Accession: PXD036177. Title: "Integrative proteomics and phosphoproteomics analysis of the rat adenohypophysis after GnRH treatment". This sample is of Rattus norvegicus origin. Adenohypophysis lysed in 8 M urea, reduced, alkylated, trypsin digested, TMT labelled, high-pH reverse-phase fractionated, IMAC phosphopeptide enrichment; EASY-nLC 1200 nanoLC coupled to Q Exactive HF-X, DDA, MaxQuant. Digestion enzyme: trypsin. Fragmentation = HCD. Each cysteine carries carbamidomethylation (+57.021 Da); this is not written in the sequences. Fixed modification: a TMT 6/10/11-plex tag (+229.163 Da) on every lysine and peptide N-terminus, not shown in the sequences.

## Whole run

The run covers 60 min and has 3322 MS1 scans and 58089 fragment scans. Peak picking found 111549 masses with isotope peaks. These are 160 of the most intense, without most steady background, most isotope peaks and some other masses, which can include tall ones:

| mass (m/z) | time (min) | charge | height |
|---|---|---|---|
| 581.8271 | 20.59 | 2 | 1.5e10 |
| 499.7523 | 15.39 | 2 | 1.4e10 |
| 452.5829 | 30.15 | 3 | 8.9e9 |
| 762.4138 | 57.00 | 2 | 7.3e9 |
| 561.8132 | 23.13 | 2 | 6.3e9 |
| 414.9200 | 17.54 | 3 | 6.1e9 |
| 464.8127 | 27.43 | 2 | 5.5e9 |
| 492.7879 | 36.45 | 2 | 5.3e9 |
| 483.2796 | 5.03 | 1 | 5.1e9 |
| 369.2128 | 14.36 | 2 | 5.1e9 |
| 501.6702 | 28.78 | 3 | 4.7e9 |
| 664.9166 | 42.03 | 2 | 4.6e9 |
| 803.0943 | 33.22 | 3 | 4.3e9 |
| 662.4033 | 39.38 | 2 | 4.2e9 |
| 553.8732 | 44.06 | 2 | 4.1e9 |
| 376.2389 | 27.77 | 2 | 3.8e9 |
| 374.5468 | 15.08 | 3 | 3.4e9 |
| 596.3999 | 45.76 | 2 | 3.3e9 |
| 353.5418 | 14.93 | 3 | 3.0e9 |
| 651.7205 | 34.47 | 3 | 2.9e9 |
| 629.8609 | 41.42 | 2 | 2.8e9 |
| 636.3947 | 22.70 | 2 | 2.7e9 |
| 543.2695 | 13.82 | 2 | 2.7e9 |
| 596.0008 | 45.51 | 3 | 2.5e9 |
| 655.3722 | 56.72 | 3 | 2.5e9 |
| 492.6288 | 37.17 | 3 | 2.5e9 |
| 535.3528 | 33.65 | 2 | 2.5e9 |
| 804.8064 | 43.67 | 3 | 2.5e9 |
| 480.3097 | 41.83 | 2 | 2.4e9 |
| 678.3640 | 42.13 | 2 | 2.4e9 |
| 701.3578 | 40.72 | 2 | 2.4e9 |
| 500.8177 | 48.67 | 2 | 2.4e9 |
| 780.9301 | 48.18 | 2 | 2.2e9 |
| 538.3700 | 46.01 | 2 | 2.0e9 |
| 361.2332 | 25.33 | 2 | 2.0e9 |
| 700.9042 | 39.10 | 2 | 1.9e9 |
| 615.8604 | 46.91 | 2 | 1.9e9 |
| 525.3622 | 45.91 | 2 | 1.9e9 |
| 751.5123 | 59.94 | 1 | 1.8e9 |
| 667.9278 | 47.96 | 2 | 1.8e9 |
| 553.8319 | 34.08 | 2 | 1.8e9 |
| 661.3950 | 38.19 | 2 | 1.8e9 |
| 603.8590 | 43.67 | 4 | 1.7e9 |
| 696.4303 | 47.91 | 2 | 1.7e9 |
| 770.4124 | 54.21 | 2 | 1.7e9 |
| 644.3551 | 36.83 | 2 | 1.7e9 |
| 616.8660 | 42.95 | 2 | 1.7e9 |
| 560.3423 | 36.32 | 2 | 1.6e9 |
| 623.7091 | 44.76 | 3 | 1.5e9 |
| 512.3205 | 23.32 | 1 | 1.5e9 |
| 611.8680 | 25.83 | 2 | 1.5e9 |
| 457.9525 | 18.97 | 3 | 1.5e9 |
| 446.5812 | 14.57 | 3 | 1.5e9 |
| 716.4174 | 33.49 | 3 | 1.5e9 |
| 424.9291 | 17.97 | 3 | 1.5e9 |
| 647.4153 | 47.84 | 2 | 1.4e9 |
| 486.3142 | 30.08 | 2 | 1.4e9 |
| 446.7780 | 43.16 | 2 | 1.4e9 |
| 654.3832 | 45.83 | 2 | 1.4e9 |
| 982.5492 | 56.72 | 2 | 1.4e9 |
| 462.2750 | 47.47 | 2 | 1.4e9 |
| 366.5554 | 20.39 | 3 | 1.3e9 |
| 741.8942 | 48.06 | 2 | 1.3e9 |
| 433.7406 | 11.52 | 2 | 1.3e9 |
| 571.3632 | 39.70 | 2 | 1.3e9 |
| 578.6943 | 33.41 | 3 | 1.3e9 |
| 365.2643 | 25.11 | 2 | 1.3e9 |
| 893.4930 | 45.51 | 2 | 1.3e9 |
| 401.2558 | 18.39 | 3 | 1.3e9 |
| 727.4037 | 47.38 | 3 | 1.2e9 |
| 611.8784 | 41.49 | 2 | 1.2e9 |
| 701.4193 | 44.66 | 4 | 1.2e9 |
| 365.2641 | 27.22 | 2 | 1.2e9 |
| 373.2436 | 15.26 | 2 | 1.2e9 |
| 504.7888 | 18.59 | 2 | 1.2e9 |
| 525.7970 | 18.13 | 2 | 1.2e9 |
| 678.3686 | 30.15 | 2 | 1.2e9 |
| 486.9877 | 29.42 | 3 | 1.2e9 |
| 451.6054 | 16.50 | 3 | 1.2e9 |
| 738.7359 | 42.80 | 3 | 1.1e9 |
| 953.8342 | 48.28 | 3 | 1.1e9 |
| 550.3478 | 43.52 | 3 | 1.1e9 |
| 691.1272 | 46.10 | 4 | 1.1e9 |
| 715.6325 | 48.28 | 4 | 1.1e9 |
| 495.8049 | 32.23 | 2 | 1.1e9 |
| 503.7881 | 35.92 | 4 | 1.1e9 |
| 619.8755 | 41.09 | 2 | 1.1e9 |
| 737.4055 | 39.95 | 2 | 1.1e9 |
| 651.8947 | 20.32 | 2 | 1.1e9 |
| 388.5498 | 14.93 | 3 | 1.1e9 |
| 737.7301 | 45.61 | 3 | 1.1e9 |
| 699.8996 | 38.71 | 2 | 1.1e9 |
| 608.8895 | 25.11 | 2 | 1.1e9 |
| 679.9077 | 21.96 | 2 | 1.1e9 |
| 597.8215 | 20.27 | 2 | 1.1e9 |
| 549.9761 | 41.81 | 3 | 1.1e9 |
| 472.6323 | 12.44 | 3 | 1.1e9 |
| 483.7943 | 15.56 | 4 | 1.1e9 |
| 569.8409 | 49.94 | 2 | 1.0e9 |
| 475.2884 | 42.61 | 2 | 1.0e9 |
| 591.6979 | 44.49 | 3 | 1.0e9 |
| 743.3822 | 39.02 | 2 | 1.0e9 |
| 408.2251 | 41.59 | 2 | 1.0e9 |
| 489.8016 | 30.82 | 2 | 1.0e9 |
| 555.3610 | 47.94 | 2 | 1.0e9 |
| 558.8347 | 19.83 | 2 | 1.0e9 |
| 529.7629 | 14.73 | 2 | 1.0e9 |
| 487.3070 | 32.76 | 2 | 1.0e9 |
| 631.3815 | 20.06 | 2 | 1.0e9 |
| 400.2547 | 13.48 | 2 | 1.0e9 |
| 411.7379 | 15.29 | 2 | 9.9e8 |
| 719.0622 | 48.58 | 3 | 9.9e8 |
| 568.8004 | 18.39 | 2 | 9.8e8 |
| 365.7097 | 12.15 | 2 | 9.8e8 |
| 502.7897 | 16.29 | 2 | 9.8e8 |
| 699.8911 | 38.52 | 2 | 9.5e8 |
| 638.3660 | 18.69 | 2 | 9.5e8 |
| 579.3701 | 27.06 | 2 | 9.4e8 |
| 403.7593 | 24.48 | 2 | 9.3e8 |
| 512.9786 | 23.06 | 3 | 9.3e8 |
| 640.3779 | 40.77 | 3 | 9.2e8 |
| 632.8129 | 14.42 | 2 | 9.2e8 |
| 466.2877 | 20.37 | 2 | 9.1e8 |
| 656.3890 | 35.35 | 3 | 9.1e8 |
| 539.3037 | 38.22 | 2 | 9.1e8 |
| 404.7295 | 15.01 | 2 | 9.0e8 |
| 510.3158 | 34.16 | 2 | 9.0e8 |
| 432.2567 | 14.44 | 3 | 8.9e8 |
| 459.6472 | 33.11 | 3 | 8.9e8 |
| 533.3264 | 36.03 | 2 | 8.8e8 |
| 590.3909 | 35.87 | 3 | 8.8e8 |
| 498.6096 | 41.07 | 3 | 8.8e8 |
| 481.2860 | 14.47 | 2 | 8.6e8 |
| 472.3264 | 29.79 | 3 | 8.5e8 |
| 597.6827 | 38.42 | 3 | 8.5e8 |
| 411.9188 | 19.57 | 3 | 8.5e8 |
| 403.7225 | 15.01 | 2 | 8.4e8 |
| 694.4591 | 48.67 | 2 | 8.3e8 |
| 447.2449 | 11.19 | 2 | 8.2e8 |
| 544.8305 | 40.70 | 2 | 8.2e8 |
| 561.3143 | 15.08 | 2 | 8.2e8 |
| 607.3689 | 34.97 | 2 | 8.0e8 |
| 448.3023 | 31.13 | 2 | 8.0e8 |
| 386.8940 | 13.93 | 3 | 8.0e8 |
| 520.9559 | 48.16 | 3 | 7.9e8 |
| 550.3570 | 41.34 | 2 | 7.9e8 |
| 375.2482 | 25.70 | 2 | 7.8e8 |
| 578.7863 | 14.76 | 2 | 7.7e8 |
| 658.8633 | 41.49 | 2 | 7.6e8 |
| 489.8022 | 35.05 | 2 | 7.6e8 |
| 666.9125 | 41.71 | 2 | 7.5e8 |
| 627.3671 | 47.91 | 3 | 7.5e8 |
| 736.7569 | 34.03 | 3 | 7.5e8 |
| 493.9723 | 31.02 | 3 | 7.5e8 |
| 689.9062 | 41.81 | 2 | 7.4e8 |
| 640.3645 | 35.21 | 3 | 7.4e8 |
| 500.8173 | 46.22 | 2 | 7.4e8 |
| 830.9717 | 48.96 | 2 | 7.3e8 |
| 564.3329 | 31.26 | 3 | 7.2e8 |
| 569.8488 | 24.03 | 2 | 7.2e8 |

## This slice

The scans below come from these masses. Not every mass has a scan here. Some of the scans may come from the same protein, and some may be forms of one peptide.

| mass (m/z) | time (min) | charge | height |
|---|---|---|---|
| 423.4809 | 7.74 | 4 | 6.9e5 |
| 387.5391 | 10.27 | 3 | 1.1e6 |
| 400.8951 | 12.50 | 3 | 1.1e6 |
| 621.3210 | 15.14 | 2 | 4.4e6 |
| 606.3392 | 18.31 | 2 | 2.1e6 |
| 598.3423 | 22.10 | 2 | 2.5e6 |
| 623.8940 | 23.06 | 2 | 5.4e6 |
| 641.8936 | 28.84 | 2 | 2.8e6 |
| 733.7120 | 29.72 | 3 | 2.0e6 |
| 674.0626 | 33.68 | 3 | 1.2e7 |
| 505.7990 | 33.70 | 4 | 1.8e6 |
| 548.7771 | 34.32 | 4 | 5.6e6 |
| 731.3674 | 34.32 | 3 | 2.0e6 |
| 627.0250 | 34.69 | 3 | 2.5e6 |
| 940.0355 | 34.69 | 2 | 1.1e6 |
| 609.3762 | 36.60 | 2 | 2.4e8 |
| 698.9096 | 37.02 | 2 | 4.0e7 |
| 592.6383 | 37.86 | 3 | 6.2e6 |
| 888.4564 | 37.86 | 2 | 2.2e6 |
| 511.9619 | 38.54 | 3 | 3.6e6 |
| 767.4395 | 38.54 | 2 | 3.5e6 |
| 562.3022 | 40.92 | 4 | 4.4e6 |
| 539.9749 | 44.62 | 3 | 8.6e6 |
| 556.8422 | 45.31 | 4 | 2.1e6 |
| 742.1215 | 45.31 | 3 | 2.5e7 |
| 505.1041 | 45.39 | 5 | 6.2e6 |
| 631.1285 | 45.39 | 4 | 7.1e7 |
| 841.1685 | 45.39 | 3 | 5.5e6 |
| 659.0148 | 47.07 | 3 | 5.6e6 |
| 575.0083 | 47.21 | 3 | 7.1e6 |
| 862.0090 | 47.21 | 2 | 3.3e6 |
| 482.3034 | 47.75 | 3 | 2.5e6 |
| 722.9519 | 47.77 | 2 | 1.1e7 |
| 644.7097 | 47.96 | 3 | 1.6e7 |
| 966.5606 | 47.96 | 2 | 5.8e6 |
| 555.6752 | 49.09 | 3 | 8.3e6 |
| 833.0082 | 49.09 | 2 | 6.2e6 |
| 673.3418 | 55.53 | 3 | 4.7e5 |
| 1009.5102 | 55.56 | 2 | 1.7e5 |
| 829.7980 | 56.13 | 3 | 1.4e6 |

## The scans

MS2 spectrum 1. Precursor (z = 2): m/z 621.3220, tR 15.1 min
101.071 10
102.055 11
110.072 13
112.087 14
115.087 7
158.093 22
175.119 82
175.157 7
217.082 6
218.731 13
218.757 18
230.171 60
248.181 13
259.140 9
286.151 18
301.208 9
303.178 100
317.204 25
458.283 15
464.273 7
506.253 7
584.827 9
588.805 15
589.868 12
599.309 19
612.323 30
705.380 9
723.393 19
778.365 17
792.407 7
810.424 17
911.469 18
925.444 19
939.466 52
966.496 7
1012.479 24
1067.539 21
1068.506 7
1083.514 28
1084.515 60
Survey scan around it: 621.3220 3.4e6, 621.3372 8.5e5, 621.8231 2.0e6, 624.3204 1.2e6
Match: SFGTTSEQR, 0.99
Protein: AP-5 complex subunit beta-1 (Ap5b1, D3ZVB0)
Marked peaks:
y1: 175.119
y2: 303.178
y7: 778.365
y8: 925.444
b1: 317.204
b2: 464.273
b5: 723.393
b6: 810.424
b7: 939.466
b8: 1067.539
y1-NH3: 158.093
y2-NH3: 286.151
b5-H2O: 705.380
b6-H2O: 792.407
a7: 911.469
precursor-H2O++: 612.323
SE internal: 217.082
imm. Q: 101.071
imm. E: 102.055
imm. R-NH3: 112.087
intact tag: 230.171

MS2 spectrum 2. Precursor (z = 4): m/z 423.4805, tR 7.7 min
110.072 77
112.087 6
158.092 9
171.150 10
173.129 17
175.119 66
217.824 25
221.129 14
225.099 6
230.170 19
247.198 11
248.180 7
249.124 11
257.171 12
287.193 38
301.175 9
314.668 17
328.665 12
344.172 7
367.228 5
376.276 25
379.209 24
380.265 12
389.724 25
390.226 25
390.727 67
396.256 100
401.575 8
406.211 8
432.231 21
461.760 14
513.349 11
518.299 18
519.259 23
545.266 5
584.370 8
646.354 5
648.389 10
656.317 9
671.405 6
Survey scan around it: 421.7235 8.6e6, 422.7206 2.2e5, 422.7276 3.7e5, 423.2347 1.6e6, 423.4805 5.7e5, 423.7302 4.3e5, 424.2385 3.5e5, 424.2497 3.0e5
Match: SDSHLGGHSAHK, 0.99
Protein: Zinc finger protein 638 (Zfp638, A0ABK0LYF2)
Marked peaks:
y1: 376.276
y2++: 257.171
y3: 584.370
y4: 671.405
y7++: 461.760
y8++: 518.299
b2: 432.231
b3: 519.259
b4: 656.317
b4++: 328.665
b9-H2O++: 545.266
imm. H: 110.072
intact tag: 230.170

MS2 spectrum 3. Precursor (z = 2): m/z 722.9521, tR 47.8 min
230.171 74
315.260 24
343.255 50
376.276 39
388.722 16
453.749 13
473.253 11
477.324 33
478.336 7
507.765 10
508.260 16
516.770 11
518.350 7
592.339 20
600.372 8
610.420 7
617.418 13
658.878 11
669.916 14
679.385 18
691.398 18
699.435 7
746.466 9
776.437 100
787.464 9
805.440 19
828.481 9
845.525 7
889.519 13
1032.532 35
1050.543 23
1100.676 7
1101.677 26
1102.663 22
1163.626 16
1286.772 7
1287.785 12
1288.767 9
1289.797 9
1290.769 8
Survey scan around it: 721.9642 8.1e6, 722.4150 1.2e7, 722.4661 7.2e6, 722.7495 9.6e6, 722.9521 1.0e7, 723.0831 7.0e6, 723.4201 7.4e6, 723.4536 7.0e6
Match: LWAVELQK, 0.99
Protein: Synaptojanin-1 (Synj1, Q62910)
Marked peaks:
y1: 376.276
y3: 617.418
y4: 746.466
y5: 845.525
b1: 343.255
b3: 600.372
b4: 699.435
b5: 828.481
a1: 315.260
intact tag: 230.171
Looks chimeric with: TFNVNTGSLLLPSDTK/3 at m/z 722.41, with y2 477.324, y4 679.385, b4 691.398, y5 776.437, b5 805.440, y6 889.519, b8 1050.543, b9 1163.626

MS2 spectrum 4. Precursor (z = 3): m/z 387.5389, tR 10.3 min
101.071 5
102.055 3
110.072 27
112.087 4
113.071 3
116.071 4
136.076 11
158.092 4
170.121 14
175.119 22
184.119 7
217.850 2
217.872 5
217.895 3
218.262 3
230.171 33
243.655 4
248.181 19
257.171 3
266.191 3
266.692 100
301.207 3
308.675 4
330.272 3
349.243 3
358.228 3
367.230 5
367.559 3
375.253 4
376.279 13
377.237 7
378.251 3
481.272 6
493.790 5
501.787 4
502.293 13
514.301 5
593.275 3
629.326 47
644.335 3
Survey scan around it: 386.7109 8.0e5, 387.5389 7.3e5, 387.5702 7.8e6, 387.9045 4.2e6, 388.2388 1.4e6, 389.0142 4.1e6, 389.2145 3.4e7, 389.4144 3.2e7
Match: AFAESHNR, 0.90
Protein: RCG37870, isoform CRA_a (Klhl8, A6K5U5)
Marked peaks:
y1: 175.119
b1: 301.207
y1-NH3: 158.092
imm. E: 102.055
imm. H: 110.072
imm. R-NH3: 112.087
intact tag: 230.171

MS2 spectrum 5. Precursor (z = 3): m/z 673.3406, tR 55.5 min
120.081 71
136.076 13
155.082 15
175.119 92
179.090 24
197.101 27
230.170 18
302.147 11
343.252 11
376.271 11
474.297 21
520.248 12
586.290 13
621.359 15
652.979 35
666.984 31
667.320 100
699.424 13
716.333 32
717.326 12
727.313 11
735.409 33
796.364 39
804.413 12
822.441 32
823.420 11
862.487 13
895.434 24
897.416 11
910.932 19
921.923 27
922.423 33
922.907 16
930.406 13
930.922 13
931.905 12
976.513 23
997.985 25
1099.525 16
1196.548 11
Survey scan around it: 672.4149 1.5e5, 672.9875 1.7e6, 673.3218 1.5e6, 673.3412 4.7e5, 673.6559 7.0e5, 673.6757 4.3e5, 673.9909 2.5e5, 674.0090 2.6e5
Match: LMFNSPGFVEFVMDR, 0.99
Protein: 26S proteasome non-ATPase regulatory subunit 5 (Psmd5, G3V8G2)
Marked peaks:
y1: 175.119
y4: 520.248
y5: 667.320
y6: 796.364
y7: 895.434
y9: 1099.525
b1: 343.252
b2: 474.297
b3: 621.359
b4: 735.409
b5: 822.441
b7: 976.513
b5-H2O: 804.413
PG internal: 155.082
PGF internal: 302.147
imm. F: 120.081
intact tag: 230.170

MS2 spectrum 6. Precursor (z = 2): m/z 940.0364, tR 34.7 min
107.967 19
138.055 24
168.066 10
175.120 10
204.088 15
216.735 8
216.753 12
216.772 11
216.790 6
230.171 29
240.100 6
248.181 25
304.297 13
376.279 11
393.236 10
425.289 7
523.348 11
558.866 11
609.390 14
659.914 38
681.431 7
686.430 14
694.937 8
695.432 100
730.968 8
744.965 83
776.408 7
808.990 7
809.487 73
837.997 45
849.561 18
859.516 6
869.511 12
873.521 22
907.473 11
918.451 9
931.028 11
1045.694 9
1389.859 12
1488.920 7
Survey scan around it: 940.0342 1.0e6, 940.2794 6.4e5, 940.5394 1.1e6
Match: YVKPVATTAVEGAD, 0.99
Protein: 26S proteasome non-ATPase regulatory subunit 5 (Psmd5, G3V8G2)
Marked peaks:
b1: 393.236
b3: 849.561
b5: 1045.694
b7++: 609.390
b8++: 659.914
b9: 1389.859
b9++: 695.432
b10: 1488.920
b10++: 744.965
b11++: 809.487
b12++: 837.997
b13++: 873.521
b9-H2O++: 686.430
precursor-H2O++: 931.028
intact tag: 230.171

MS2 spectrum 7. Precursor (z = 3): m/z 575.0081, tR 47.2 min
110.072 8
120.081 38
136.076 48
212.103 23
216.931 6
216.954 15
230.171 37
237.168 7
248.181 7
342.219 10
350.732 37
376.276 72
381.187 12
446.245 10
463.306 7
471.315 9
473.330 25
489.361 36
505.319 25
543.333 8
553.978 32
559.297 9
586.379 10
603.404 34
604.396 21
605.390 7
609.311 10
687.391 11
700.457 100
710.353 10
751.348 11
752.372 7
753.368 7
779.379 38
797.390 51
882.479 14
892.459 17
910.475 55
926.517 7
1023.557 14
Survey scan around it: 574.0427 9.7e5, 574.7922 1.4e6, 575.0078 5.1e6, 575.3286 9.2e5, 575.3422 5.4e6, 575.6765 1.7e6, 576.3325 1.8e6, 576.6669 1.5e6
Match: SEYTSLIPNLK, 0.99
Protein: Low-density lipoprotein receptor (Ldlr, P35952)
Marked peaks:
y1: 376.276
y2: 489.361
y3: 603.404
y4: 700.457
y4++: 350.732
b2: 446.245
b3: 609.311
b4: 710.353
b5: 797.390
b6: 910.475
b7: 1023.557
y3-NH3: 586.379
y4-NH3++: 342.219
b5-H2O: 779.379
b6-H2O: 892.459
a6: 882.479
PN internal: 212.103
imm. Y: 136.076
intact tag: 230.171

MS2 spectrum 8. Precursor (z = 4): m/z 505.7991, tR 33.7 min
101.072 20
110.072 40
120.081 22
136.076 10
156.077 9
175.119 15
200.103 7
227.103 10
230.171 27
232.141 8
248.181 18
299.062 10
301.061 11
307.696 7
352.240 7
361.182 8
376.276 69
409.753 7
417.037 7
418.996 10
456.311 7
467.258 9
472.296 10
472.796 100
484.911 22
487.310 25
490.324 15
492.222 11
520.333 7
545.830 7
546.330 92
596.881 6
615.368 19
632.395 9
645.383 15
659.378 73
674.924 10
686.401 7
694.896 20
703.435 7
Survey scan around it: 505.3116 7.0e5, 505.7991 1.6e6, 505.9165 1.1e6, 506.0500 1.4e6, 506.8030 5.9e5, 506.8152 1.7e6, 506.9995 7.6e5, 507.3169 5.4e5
Match: EKLDFPEAQQK, 0.99
Protein: Zinc finger protein 638 (Zfp638, A0ABK0LYF2)
Marked peaks:
y1: 376.276
y3: 632.395
y4: 703.435
b4++: 472.796
b5++: 546.330
b7++: 659.378
b8++: 694.896
y2-NH3: 487.310
y3-NH3: 615.368
y4-NH3: 686.401
AQ internal: 200.103
PE internal: 227.103
imm. Q: 101.072
imm. F: 120.081
intact tag: 230.171

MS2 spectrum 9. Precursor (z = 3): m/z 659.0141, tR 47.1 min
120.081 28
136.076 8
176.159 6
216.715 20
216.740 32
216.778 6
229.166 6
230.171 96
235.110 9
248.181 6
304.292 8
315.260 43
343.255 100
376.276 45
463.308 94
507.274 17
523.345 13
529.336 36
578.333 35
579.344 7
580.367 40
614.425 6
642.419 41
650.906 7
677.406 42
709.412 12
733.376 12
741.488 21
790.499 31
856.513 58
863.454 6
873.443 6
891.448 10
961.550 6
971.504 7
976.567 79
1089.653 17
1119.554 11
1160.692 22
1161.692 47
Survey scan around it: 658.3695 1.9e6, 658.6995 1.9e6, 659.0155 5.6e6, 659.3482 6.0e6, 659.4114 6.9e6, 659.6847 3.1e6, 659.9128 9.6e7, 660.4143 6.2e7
Match: YNPEGTIDFEGFK, 0.99
Protein: Diacylglycerol kinase (Dgkb, A0A8I5ZWT2)
Marked peaks:
y1: 376.276
y2: 523.345
y3: 580.367
y4: 709.412
y6: 971.504
b2: 507.274
b4: 733.376
b6: 891.448
b8: 1119.554
b6-H2O: 873.443
a6: 863.454
imm. F: 120.081
imm. Y: 136.076
intact tag: 230.171
Looks chimeric with: IWLVDSK/2 at m/z 659.91, with y2 463.308, b2 529.336, y3 578.333, b3 642.419, y4 677.406, b4 741.488, b5 856.513, y6 976.567

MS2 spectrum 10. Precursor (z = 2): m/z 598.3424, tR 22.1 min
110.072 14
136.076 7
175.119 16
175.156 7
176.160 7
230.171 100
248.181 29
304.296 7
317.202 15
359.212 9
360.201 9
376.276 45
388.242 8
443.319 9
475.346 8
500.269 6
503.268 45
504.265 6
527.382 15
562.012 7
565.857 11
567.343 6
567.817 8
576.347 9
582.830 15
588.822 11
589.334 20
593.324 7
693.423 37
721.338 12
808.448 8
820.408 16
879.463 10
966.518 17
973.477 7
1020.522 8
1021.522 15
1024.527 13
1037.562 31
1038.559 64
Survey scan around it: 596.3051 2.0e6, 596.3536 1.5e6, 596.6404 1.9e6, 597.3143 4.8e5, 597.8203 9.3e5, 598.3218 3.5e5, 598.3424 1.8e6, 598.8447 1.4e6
Match: SADSMVK, 0.99
Protein: Zinc finger protein 638 (Zfp638, A0ABK0LYF2)
Marked peaks:
y1: 376.276
y2: 475.346
y4: 693.423
y5: 808.448
b1: 317.202
b2: 388.242
b3: 503.268
b5: 721.338
b6: 820.408
precursor-H2O++: 589.334
intact tag: 230.171

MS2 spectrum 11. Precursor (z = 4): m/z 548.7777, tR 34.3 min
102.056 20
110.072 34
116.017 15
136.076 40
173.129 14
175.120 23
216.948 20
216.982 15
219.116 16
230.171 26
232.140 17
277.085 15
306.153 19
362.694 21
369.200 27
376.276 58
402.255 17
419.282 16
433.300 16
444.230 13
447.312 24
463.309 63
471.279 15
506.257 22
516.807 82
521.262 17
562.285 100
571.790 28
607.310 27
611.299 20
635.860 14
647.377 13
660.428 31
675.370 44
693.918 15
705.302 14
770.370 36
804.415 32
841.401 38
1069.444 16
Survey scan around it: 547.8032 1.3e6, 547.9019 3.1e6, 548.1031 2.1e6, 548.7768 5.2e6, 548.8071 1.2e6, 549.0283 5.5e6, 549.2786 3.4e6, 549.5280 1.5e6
Match: ATCIEM(+15.99)VTSLAYTHHGR, 0.99
Protein: 26S proteasome non-ATPase regulatory subunit 5 (Psmd5, G3V8G2)
Marked peaks:
y1: 175.120
y2: 232.140
y3: 369.200
y4: 506.257
y5: 607.310
y6: 770.370
y7: 841.401
y9++: 521.262
y10++: 571.790
b2: 402.255
b3: 562.285
b4: 675.370
b5: 804.415
a4: 647.377
EM(+15.99) internal: 277.085
imm. E: 102.056
imm. H: 110.072
imm. Y: 136.076
intact tag: 230.171

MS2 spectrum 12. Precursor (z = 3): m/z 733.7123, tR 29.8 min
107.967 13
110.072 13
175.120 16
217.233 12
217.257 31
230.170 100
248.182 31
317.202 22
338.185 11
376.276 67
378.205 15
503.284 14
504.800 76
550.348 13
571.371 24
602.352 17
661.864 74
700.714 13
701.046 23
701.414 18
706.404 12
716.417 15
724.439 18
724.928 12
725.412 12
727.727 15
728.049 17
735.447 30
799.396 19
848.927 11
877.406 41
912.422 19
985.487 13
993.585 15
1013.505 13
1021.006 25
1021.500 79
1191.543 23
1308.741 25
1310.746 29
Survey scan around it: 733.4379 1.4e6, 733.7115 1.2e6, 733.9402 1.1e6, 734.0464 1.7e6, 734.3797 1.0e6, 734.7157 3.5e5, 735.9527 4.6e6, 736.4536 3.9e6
Match: SWVCDGAADCKDK, 0.99
Protein: Low-density lipoprotein receptor (Ldlr, P35952)
Marked peaks:
y1: 376.276
y4++: 504.800
y8++: 661.864
y10++: 799.396
y11++: 848.927
b1: 317.202
b2: 503.284
b3: 602.352
b5: 877.406
b9: 1191.543
b12++: 912.422
intact tag: 230.170

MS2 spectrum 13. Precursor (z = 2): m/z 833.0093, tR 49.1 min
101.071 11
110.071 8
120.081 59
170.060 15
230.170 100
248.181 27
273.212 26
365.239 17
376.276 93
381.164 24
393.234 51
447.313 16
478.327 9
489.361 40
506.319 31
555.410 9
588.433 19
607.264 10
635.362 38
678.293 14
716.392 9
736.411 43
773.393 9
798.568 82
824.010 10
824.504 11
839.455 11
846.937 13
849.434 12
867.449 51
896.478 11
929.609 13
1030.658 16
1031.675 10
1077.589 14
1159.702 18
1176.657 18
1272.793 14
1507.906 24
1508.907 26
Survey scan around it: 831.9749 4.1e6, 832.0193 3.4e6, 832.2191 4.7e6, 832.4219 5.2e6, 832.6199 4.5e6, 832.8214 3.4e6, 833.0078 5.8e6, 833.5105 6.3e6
Match: YIETMPLVIK, 0.99
Protein: Zinc finger protein 638 (Zfp638, A0ABK0LYF2)
Marked peaks:
y1: 376.276
y2: 489.361
y3: 588.433
y5: 798.568
y6: 929.609
y7: 1030.658
y8: 1159.702
y9: 1272.793
b1: 393.234
b2: 506.319
b3: 635.362
b4: 736.411
b5: 867.449
b7: 1077.589
b8: 1176.657
b5-H2O: 849.434
a1: 365.239
a2: 478.327
a5: 839.455
precursor-H2O++: 824.010
intact tag: 230.170
precursor-H2O++ M+1: 824.504

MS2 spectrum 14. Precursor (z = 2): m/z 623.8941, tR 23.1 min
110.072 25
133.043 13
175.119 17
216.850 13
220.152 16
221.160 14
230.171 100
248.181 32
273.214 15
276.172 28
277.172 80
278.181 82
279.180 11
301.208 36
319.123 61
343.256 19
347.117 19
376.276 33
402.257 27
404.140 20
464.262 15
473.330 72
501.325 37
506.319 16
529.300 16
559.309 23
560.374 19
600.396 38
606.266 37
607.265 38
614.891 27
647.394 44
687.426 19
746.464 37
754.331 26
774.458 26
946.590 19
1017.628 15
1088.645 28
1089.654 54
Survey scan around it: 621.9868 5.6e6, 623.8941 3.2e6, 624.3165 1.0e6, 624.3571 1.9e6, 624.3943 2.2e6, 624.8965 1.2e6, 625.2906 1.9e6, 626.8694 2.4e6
Match: ATVVSSPK, 0.99
Protein: Zinc finger protein 638 (Zfp638, A0ABK0LYF2)
Marked peaks:
y1: 376.276
y2: 473.330
y4: 647.394
y5: 746.464
b1: 301.208
b2: 402.257
b3: 501.325
b4: 600.396
b5: 687.426
b6: 774.458
a1: 273.214
precursor-H2O++: 614.891
intact tag: 230.171

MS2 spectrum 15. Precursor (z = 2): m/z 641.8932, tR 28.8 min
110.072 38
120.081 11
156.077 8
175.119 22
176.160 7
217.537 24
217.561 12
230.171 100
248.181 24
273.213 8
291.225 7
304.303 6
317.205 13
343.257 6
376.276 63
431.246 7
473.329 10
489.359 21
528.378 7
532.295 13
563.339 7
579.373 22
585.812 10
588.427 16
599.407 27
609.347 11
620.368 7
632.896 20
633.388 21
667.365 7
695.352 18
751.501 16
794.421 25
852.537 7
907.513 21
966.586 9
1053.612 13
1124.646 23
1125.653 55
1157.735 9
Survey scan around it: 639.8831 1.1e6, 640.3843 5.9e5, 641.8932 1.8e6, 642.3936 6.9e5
Match: SNTYVIK, 0.99
Protein: Similar to RIKEN cDNA 1810054G18 (Predicted), isoform CRA_a (Lin37, A6J9Y6)
Marked peaks:
y1: 376.276
y2: 489.359
y3: 588.427
y4: 751.501
y5: 852.537
y6: 966.586
b1: 317.205
b2: 431.246
b3: 532.295
b4: 695.352
b5: 794.421
b6: 907.513
a4: 667.365
precursor-H2O++: 632.896
precursor-NH3++: 633.388
intact tag: 230.171

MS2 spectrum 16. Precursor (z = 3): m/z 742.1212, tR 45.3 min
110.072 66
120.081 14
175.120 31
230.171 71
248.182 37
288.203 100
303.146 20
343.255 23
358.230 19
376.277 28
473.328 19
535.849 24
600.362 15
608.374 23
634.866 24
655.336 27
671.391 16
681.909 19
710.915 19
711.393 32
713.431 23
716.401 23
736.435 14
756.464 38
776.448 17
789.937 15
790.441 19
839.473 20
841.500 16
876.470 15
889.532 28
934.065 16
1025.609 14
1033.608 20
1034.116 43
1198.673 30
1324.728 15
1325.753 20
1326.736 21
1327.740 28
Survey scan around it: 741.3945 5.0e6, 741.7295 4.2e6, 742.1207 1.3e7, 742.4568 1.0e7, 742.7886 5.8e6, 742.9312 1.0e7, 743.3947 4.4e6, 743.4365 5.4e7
Match: QLEALGLAEKPQLVTR, 0.99
Protein: Synaptojanin-1 (Synj1, Q62910)
Marked peaks:
y1: 175.120
y6: 713.431
y7++: 535.849
y15++: 934.065
b1: 358.230
b3: 600.362
b4: 671.391
b6: 841.500
b10++: 756.464
intact tag: 230.171

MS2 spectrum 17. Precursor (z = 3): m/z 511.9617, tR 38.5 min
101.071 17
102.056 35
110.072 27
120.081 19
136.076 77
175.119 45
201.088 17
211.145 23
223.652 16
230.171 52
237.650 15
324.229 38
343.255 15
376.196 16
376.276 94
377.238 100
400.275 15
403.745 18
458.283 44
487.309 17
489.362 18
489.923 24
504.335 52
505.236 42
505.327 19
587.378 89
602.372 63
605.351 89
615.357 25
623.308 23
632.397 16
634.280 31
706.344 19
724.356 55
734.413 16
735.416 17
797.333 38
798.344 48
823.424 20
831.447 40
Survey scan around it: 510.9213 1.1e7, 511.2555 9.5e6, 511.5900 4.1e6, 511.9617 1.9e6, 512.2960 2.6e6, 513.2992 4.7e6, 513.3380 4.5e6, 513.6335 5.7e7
Match: LDFPEAQQK, 0.99
Protein: Zinc finger protein 638 (Zfp638, A0ABK0LYF2)
Marked peaks:
y1: 376.276
y2: 504.335
y3: 632.397
b1: 343.255
b2: 458.283
b3: 605.351
b5: 831.447
y2-NH3: 487.309
imm. Q: 101.071
imm. E: 102.056
imm. F: 120.081
intact tag: 230.171
Looks chimeric with: FPLM(+15.99)YEENSR/3 at m/z 510.92, with y1 175.119, y3 376.196, y4 505.236, b3 587.378, y5 634.280, b4 734.413

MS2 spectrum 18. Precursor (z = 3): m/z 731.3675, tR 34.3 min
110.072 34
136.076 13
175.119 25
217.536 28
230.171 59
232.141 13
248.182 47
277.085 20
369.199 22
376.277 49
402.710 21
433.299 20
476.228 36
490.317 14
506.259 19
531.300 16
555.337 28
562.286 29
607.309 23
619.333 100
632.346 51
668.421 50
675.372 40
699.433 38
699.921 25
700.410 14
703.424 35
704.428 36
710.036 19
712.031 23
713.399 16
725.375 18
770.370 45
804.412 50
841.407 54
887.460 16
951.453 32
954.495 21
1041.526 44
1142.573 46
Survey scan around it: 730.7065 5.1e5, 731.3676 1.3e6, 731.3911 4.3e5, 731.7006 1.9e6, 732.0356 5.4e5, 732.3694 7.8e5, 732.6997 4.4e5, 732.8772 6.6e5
Same neutral mass as scan 11, at another charge and at about the same time. The peaks in common include that scan's b5, y1, y2, y3, y4, y5, y6 and y7.
Match: ATCIEM(+15.99)VTSLAYTHHGR, 0.99
Protein: 26S proteasome non-ATPase regulatory subunit 5 (Psmd5, G3V8G2)
Marked peaks:
y1: 175.119
y2: 232.141
y3: 369.199
y4: 506.259
y5: 607.309
y6: 770.370
y7: 841.407
y8: 954.495
y9: 1041.526
y10: 1142.573
b3: 562.286
b4: 675.372
b5: 804.412
b6: 951.453
precursor-CH4SO+++: 710.036
EM(+15.99) internal: 277.085
imm. H: 110.072
imm. Y: 136.076
intact tag: 230.171

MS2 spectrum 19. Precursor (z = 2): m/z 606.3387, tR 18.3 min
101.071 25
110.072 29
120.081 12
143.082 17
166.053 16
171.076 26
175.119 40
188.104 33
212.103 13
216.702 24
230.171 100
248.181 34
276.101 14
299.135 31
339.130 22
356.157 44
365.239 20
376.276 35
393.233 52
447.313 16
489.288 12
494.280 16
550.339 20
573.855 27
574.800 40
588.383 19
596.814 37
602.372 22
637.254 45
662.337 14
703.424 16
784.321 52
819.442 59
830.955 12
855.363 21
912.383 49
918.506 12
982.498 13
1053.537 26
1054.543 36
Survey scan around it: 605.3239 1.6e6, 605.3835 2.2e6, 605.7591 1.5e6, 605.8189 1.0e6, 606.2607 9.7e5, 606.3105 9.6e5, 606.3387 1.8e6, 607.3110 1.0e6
Match: YPGDSSK, 0.70
Protein: Protein O-mannosyl-transferase TMTC3 (Tmtc3, A6IG92), if the peptide is right
Marked peaks:
y1: 376.276
y3: 550.339
y6: 819.442
b1: 393.233
b4: 662.337
a1: 365.239
intact tag: 230.171

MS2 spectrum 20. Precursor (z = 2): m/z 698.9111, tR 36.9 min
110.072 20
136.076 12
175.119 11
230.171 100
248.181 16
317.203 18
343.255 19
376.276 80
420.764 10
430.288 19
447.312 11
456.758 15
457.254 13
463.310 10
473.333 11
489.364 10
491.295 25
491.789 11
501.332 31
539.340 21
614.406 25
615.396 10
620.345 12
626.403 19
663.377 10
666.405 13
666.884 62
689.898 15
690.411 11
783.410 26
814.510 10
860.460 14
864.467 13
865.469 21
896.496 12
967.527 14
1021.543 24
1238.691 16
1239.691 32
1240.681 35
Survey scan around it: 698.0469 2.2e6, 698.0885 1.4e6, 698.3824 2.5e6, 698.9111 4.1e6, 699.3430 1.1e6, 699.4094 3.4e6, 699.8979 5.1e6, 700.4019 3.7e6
Match: SLAIYEDK, 0.99
Protein: Low-density lipoprotein receptor (Ldlr, P35952)
Marked peaks:
y1: 376.276
y2: 491.295
y3: 620.345
y4: 783.410
y5: 896.496
y6: 967.527
b1: 317.203
b2: 430.288
b3: 501.332
b4: 614.406
b7: 1021.543
a3: 473.333
precursor-H2O++: 689.898
imm. Y: 136.076
intact tag: 230.171

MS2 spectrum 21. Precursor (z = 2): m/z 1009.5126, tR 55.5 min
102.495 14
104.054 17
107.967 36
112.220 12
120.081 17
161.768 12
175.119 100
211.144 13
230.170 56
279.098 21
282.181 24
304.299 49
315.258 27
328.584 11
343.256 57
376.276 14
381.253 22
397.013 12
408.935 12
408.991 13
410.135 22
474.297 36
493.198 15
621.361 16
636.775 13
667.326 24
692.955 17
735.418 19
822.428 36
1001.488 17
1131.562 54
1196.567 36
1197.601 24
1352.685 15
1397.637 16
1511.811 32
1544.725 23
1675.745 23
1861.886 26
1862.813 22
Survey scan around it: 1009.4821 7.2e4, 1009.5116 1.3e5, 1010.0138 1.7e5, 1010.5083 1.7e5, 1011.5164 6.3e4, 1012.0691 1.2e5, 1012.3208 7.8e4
Same neutral mass as scan 5, in a different charge state and at about the same time. Recurring here: scan 5's b1, b2, b3, b4, b5, y1 and y5.
Match: LMFNSPGFVEFVMDR, 0.99
Protein: 26S proteasome non-ATPase regulatory subunit 5 (Psmd5, G3V8G2)
Marked peaks:
y1: 175.119
y5: 667.326
y10: 1196.567
y12: 1397.637
y13: 1544.725
y14: 1675.745
b1: 343.256
b2: 474.297
b3: 621.361
b4: 735.418
b5: 822.428
a1: 315.258
imm. M: 104.054
imm. F: 120.081
intact tag: 230.170

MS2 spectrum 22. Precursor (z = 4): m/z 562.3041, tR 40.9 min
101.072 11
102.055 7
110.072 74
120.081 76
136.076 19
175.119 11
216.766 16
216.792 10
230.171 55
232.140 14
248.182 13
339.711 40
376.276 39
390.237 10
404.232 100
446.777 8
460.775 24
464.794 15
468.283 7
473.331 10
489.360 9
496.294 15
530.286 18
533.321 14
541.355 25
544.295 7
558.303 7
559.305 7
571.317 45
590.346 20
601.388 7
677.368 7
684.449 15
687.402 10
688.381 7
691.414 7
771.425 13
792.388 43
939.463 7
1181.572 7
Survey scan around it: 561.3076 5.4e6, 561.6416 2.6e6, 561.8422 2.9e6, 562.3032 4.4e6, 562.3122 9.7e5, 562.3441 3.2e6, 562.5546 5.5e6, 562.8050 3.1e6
Match: WNFDFQNHKPLEGR, 0.99
Protein: Cyclin-dependent kinase inhibitor 1B (Cdkn1b, A0ABK0LCD0)
Marked peaks:
y1: 175.119
y2: 232.140
y5: 571.317
y6++: 464.794
y7++: 533.321
y8++: 590.346
b2: 530.286
b3: 677.368
b4: 792.388
b5: 939.463
b7: 1181.572
b9+++: 559.305
imm. Q: 101.072
imm. E: 102.055
imm. H: 110.072
imm. F: 120.081
intact tag: 230.171

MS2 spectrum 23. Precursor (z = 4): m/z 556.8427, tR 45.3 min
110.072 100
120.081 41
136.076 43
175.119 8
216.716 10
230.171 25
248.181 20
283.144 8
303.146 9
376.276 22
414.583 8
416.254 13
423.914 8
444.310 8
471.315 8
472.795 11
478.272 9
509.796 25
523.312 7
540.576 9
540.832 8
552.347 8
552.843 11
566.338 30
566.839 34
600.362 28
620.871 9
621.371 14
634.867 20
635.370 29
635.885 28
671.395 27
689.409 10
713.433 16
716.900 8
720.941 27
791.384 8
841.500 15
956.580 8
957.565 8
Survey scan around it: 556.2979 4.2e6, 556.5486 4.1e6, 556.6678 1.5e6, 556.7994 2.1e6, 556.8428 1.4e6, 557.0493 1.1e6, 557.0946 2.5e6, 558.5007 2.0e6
Same neutral mass as scan 16, in a different charge state and at about the same time. Recurring here: that scan's b3, b4, b6, y1 and y6.
Match: QLEALGLAEKPQLVTR, 0.99
Protein: Synaptojanin-1 (Synj1, Q62910)
Marked peaks:
y1: 175.119
y6: 713.433
y9++: 635.885
y11++: 720.941
b2: 471.315
b3: 600.362
b4: 671.395
b6: 841.500
precursor-H2O++++: 552.347
intact tag: 230.171

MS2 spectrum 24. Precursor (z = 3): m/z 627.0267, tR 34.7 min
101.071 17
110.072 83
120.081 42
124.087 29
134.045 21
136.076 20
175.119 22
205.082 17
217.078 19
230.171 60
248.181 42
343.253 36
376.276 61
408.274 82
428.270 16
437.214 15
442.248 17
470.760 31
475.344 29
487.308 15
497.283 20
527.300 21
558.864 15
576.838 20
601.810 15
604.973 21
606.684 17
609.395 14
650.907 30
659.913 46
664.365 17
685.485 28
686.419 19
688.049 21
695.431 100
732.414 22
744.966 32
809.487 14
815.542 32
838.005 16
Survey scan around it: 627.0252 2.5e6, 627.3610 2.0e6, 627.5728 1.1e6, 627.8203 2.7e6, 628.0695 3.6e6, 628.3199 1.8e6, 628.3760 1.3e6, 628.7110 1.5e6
Same neutral mass as scan 6, in a different charge state and at about the same time. Recurring here: that scan's b7++, b8++, b9++, b10++, b11++ and b12++.
Match: YVKPVATTAVEGAD, 0.99
Protein: 26S proteasome non-ATPase regulatory subunit 5 (Psmd5, G3V8G2)
Marked peaks:
y1: 134.045
y2: 205.082
b6++: 558.864
b7++: 609.395
b8++: 659.913
b9++: 695.431
b10++: 744.966
b11++: 809.487
b12++: 838.005
b8-H2O++: 650.907
b9-H2O++: 686.419
imm. Y: 136.076
intact tag: 230.171

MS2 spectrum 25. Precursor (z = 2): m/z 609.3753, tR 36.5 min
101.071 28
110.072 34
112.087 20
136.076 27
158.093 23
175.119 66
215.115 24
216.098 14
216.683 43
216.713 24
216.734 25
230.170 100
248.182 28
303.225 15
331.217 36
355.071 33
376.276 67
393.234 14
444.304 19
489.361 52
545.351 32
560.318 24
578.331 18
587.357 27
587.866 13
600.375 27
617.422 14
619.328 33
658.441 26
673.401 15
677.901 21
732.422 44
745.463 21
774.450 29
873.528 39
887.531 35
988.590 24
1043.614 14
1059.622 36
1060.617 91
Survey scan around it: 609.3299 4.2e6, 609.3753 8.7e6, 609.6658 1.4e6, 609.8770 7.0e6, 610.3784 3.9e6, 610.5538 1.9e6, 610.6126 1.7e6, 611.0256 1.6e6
Match: TLTLSQIGR, 0.99
Protein: 26S proteasome non-ATPase regulatory subunit 5 (Psmd5, G3V8G2)
Marked peaks:
y1: 175.119
y5: 560.318
y6: 673.401
y7: 774.450
y8: 887.531
b1: 331.217
b2: 444.304
b3: 545.351
b4: 658.441
b5: 745.463
b6: 873.528
y1-NH3: 158.093
y2-NH3: 215.115
a1: 303.225
precursor-H2O++: 600.375
imm. Q: 101.071
imm. R-NH3: 112.087
intact tag: 230.170

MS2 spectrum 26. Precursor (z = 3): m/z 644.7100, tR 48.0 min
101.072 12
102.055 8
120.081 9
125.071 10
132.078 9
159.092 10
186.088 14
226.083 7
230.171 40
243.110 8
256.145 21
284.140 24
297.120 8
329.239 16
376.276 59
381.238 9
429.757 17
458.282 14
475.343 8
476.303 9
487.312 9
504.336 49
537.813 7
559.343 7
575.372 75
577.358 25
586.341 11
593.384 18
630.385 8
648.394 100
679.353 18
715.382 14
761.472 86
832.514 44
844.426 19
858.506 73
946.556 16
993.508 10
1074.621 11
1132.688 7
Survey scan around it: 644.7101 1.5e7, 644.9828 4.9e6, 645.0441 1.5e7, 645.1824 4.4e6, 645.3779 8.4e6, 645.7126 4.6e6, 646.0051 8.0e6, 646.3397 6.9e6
Match: VFTAIANQPWAQK, 0.99
Protein: 26S proteasome non-ATPase regulatory subunit 5 (Psmd5, G3V8G2)
Marked peaks:
y1: 376.276
y2: 504.336
y3: 575.372
y5: 858.506
y5++: 429.757
b1: 329.239
b2: 476.303
b3: 577.358
b4: 648.394
b5: 761.472
b6: 832.514
b7: 946.556
b8: 1074.621
y2-NH3: 487.312
b3-H2O: 559.343
b4-H2O: 630.385
AN internal: 186.088
NQ internal: 243.110
PW-CO internal: 256.145
PW internal: 284.140
imm. Q: 101.072
imm. F: 120.081
imm. W: 159.092
intact tag: 230.171

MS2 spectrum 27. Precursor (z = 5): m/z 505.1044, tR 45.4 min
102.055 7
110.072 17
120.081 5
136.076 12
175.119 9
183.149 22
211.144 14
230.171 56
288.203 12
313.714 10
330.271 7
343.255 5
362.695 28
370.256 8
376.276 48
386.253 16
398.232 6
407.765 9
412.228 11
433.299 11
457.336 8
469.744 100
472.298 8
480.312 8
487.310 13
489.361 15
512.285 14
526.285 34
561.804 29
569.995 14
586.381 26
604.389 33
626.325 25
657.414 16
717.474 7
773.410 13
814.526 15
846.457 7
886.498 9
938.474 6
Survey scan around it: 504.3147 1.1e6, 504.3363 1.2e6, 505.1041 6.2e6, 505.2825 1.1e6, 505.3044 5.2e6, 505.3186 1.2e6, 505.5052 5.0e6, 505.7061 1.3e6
Match: ELHDVDLAEVKPLVEK, 0.98
Protein: Protein NDRG1 (Ndrg1, Q6JE36)
Marked peaks:
y1: 376.276
y3: 604.389
y4: 717.474
y5: 814.526
y5++: 407.765
b2: 472.298
b4++: 362.695
b5++: 412.228
b6: 938.474
b6++: 469.744
b7++: 526.285
b8++: 561.804
b9++: 626.325
b11+++: 569.995
y2-H2O: 487.310
y3-H2O: 586.381
PL-CO internal: 183.149
PL internal: 211.144
VK internal: 457.336
AEVK internal: 657.414
imm. E: 102.055
imm. H: 110.072
intact tag: 230.171

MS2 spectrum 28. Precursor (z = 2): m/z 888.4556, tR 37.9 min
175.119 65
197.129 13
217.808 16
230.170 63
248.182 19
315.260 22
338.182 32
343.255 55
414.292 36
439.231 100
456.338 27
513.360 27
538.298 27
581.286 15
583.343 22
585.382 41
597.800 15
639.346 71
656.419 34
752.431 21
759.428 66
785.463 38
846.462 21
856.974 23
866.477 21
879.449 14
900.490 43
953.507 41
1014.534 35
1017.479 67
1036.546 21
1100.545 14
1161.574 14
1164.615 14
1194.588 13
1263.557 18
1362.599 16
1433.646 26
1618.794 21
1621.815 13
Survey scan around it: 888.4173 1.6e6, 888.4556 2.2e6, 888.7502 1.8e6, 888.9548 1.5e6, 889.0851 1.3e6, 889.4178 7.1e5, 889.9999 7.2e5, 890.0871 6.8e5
Match: LAVMDSPQQICER, 0.99
Protein: 26S proteasome non-ATPase regulatory subunit 5 (Psmd5, G3V8G2)
Marked peaks:
y1: 175.119
y8: 1017.479
y10: 1263.557
y12: 1433.646
b1: 343.255
b2: 414.292
b3: 513.360
b5: 759.428
b6: 846.462
a1: 315.260
precursor-H2O++: 879.449
intact tag: 230.170

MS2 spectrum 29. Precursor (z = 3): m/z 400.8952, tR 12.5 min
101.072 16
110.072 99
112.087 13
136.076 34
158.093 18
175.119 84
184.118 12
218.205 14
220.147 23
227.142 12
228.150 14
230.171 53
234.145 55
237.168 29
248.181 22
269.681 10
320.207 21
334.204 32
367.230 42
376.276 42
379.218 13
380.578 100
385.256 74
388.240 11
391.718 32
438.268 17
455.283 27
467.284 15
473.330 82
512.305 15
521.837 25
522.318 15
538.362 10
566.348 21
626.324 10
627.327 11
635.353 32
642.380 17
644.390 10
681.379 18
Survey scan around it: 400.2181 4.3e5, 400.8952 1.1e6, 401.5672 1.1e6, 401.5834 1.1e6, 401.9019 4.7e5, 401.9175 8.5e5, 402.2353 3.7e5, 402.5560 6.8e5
Match: HAQSYPLR, 0.95
Protein: Serpin family F member 2 (Serpinf2, A0A8I6AQI7)
Marked peaks:
y1: 175.119
y3: 385.256
y5: 635.353
b1: 367.230
b1++: 184.118
b2: 438.268
y1-NH3: 158.093
imm. Q: 101.072
imm. H: 110.072
imm. R-NH3: 112.087
imm. Y: 136.076
intact tag: 230.171

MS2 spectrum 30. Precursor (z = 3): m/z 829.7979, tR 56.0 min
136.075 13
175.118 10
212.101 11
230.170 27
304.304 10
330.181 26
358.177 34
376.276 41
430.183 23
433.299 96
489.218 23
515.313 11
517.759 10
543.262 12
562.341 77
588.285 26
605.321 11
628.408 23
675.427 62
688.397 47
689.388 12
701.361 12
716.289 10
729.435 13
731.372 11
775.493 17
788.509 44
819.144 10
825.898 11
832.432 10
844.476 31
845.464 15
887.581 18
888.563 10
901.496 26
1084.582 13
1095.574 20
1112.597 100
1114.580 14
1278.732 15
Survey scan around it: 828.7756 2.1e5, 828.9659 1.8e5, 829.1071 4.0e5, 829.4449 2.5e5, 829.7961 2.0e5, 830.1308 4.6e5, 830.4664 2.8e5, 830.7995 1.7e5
Match: WVLTDGPNPPYMVLLEGK, 0.99
Protein: Nicastrin (Ncstn, Q8CGU6)
Marked peaks:
y1: 376.276
y2: 433.299
y3: 562.341
y4: 675.427
y5: 788.509
y6: 887.581
y9: 1278.732
y10++: 688.397
b2: 515.313
b3: 628.408
b5: 844.476
b6: 901.496
b8: 1112.597
b8-NH3: 1095.574
PN internal: 212.101
PPY internal: 358.177
PPYM internal: 489.218
PPYMV internal: 588.285
imm. Y: 136.075
intact tag: 230.170

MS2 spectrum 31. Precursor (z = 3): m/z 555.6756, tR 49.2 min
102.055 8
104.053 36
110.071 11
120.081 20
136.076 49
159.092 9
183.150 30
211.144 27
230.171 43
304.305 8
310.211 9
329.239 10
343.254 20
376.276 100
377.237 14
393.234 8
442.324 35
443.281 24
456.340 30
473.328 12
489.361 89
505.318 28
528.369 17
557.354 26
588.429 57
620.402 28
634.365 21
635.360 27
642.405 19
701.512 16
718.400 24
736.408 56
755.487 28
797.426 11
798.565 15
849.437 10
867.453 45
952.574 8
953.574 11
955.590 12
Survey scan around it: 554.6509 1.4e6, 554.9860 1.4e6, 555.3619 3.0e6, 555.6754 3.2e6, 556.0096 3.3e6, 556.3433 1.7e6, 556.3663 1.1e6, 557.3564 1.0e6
Same neutral mass as scan 13, in a different charge state and at about the same time. Shared peaks include that scan's b1, b3, b4, b5, y1, y2, y3 and y5.
Match: YIETMPLVIK, 0.99
Protein: Zinc finger protein 638 (Zfp638, A0ABK0LYF2)
Marked peaks:
y1: 376.276
y2: 489.361
y3: 588.429
y4: 701.512
y5: 798.565
b1: 393.234
b3: 635.360
b4: 736.408
b5: 867.453
b4-H2O: 718.400
b5-H2O: 849.437
PL-CO internal: 183.150
PL internal: 211.144
PLV internal: 310.211
imm. E: 102.055
imm. M: 104.053
imm. Y: 136.076
intact tag: 230.171

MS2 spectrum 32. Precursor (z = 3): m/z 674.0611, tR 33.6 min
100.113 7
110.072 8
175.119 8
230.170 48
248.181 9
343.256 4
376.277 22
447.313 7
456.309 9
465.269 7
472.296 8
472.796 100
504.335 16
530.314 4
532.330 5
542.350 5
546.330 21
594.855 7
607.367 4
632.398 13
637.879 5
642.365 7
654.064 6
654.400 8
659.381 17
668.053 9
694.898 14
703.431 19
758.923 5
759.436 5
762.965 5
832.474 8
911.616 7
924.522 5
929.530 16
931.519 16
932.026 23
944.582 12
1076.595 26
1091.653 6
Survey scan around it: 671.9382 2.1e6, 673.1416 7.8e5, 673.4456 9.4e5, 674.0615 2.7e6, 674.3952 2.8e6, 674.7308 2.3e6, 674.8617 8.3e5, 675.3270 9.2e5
The same neutral mass as scan 8, in a different charge state and at about the same time. Shared peaks include that scan's b4++, b5++, b7++, b8++, y1, y3 and y4.
Match: EKLDFPEAQQK, 0.98
Protein: Zinc finger protein 638 (Zfp638, A0ABK0LYF2)
Marked peaks:
y1: 376.277
y2: 504.335
y3: 632.398
y4: 703.431
y5: 832.474
y6: 929.530
y6++: 465.269
y7: 1076.595
b4: 944.582
b4++: 472.796
b5: 1091.653
b5++: 546.330
b6++: 594.855
b7++: 659.381
b8++: 694.898
b9++: 758.923
precursor-H2O+++: 668.053
intact tag: 230.170

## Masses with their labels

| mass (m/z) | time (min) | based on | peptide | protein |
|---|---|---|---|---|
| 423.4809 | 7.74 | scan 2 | SDSHLGGHSAHK | Zfp638 |
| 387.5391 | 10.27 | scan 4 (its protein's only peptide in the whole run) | AFAESHNR | Klhl8 (rests on one peptide) |
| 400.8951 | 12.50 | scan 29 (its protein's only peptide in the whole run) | HAQSYPLR | Serpinf2 (rests on one peptide) |
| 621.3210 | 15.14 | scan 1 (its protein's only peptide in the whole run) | SFGTTSEQR | Ap5b1 (rests on one peptide) |
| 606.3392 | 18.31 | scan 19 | YPGDSSK (uncertain) | Tmtc3, if the peptide is right |
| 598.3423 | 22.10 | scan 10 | SADSMVK | Zfp638 |
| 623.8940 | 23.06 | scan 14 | ATVVSSPK | Zfp638 |
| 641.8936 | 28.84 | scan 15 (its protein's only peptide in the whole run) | SNTYVIK | Lin37 (rests on one peptide) |
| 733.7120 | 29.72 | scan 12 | SWVCDGAADCKDK | Ldlr |
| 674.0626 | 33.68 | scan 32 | EKLDFPEAQQK | Zfp638 |
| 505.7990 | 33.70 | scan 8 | EKLDFPEAQQK | Zfp638 |
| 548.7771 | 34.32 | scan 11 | ATCIEM(+15.99)VTSLAYTHHGR | Psmd5 |
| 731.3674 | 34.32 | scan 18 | ATCIEM(+15.99)VTSLAYTHHGR | Psmd5 |
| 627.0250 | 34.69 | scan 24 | YVKPVATTAVEGAD | Psmd5 |
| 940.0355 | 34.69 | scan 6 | YVKPVATTAVEGAD | Psmd5 |
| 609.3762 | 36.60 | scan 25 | TLTLSQIGR | Psmd5 |
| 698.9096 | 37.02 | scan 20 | SLAIYEDK | Ldlr |
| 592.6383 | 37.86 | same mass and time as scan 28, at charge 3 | LAVMDSPQQICER | Psmd5 |
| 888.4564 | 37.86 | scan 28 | LAVMDSPQQICER | Psmd5 |
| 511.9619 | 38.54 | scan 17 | LDFPEAQQK | Zfp638 |
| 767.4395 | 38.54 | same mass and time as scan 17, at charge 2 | LDFPEAQQK | Zfp638 |
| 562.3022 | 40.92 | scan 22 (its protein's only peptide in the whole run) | WNFDFQNHKPLEGR | Cdkn1b (rests on one peptide) |
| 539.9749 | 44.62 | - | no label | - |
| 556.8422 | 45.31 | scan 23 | QLEALGLAEKPQLVTR | Synj1 |
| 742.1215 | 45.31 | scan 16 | QLEALGLAEKPQLVTR | Synj1 |
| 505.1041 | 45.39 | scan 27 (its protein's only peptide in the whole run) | ELHDVDLAEVKPLVEK | Ndrg1 (rests on one peptide) |
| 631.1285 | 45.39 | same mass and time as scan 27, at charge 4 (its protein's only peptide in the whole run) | ELHDVDLAEVKPLVEK | Ndrg1 (rests on one peptide) |
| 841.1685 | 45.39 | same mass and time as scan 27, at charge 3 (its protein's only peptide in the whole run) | ELHDVDLAEVKPLVEK | Ndrg1 (rests on one peptide) |
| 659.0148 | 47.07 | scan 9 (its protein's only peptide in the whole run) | YNPEGTIDFEGFK | Dgkb (rests on one peptide) |
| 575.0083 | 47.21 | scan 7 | SEYTSLIPNLK | Ldlr |
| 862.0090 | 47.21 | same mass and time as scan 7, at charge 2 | SEYTSLIPNLK | Ldlr |
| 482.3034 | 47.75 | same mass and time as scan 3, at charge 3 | LWAVELQK | Synj1 |
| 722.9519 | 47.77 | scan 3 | LWAVELQK | Synj1 |
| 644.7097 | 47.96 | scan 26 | VFTAIANQPWAQK | Psmd5 |
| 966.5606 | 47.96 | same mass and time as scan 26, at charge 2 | VFTAIANQPWAQK | Psmd5 |
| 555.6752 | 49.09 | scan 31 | YIETMPLVIK | Zfp638 |
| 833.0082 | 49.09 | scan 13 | YIETMPLVIK | Zfp638 |
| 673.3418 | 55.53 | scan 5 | LMFNSPGFVEFVMDR | Psmd5 |
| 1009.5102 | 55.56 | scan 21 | LMFNSPGFVEFVMDR | Psmd5 |
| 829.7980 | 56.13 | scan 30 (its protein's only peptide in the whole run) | WVLTDGPNPPYMVLLEGK | Ncstn (rests on one peptide) |

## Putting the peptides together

- Scans 2, 8, 10, 13, 14, 17, 31 and 32: 6 peptides of Zinc finger protein 638 (Zfp638, A0ABK0LYF2). These scans cover residues 181-191, 725-736, 827-836, 1044-1050 and 1486-1493 of its 2017 residues.
- Scans 3, 16 and 23: 2 peptides of Synaptojanin-1 (Synj1, Q62910). These scans cover residues 405-420 and 610-617 of its 1574 residues.
- Scans 5, 6, 11, 18, 21, 24, 25, 26 and 28: 6 peptides of 26S proteasome non-ATPase regulatory subunit 5 (Psmd5, G3V8G2). These scans cover residues 101-109, 225-241, 280-292, 417-444 and 491-504 of its 504 residues.
- Scans 7, 12 and 20: 3 peptides of Low-density lipoprotein receptor (Ldlr, P35952). These scans cover residues 214-226, 418-428 and 610-617 of its 879 residues.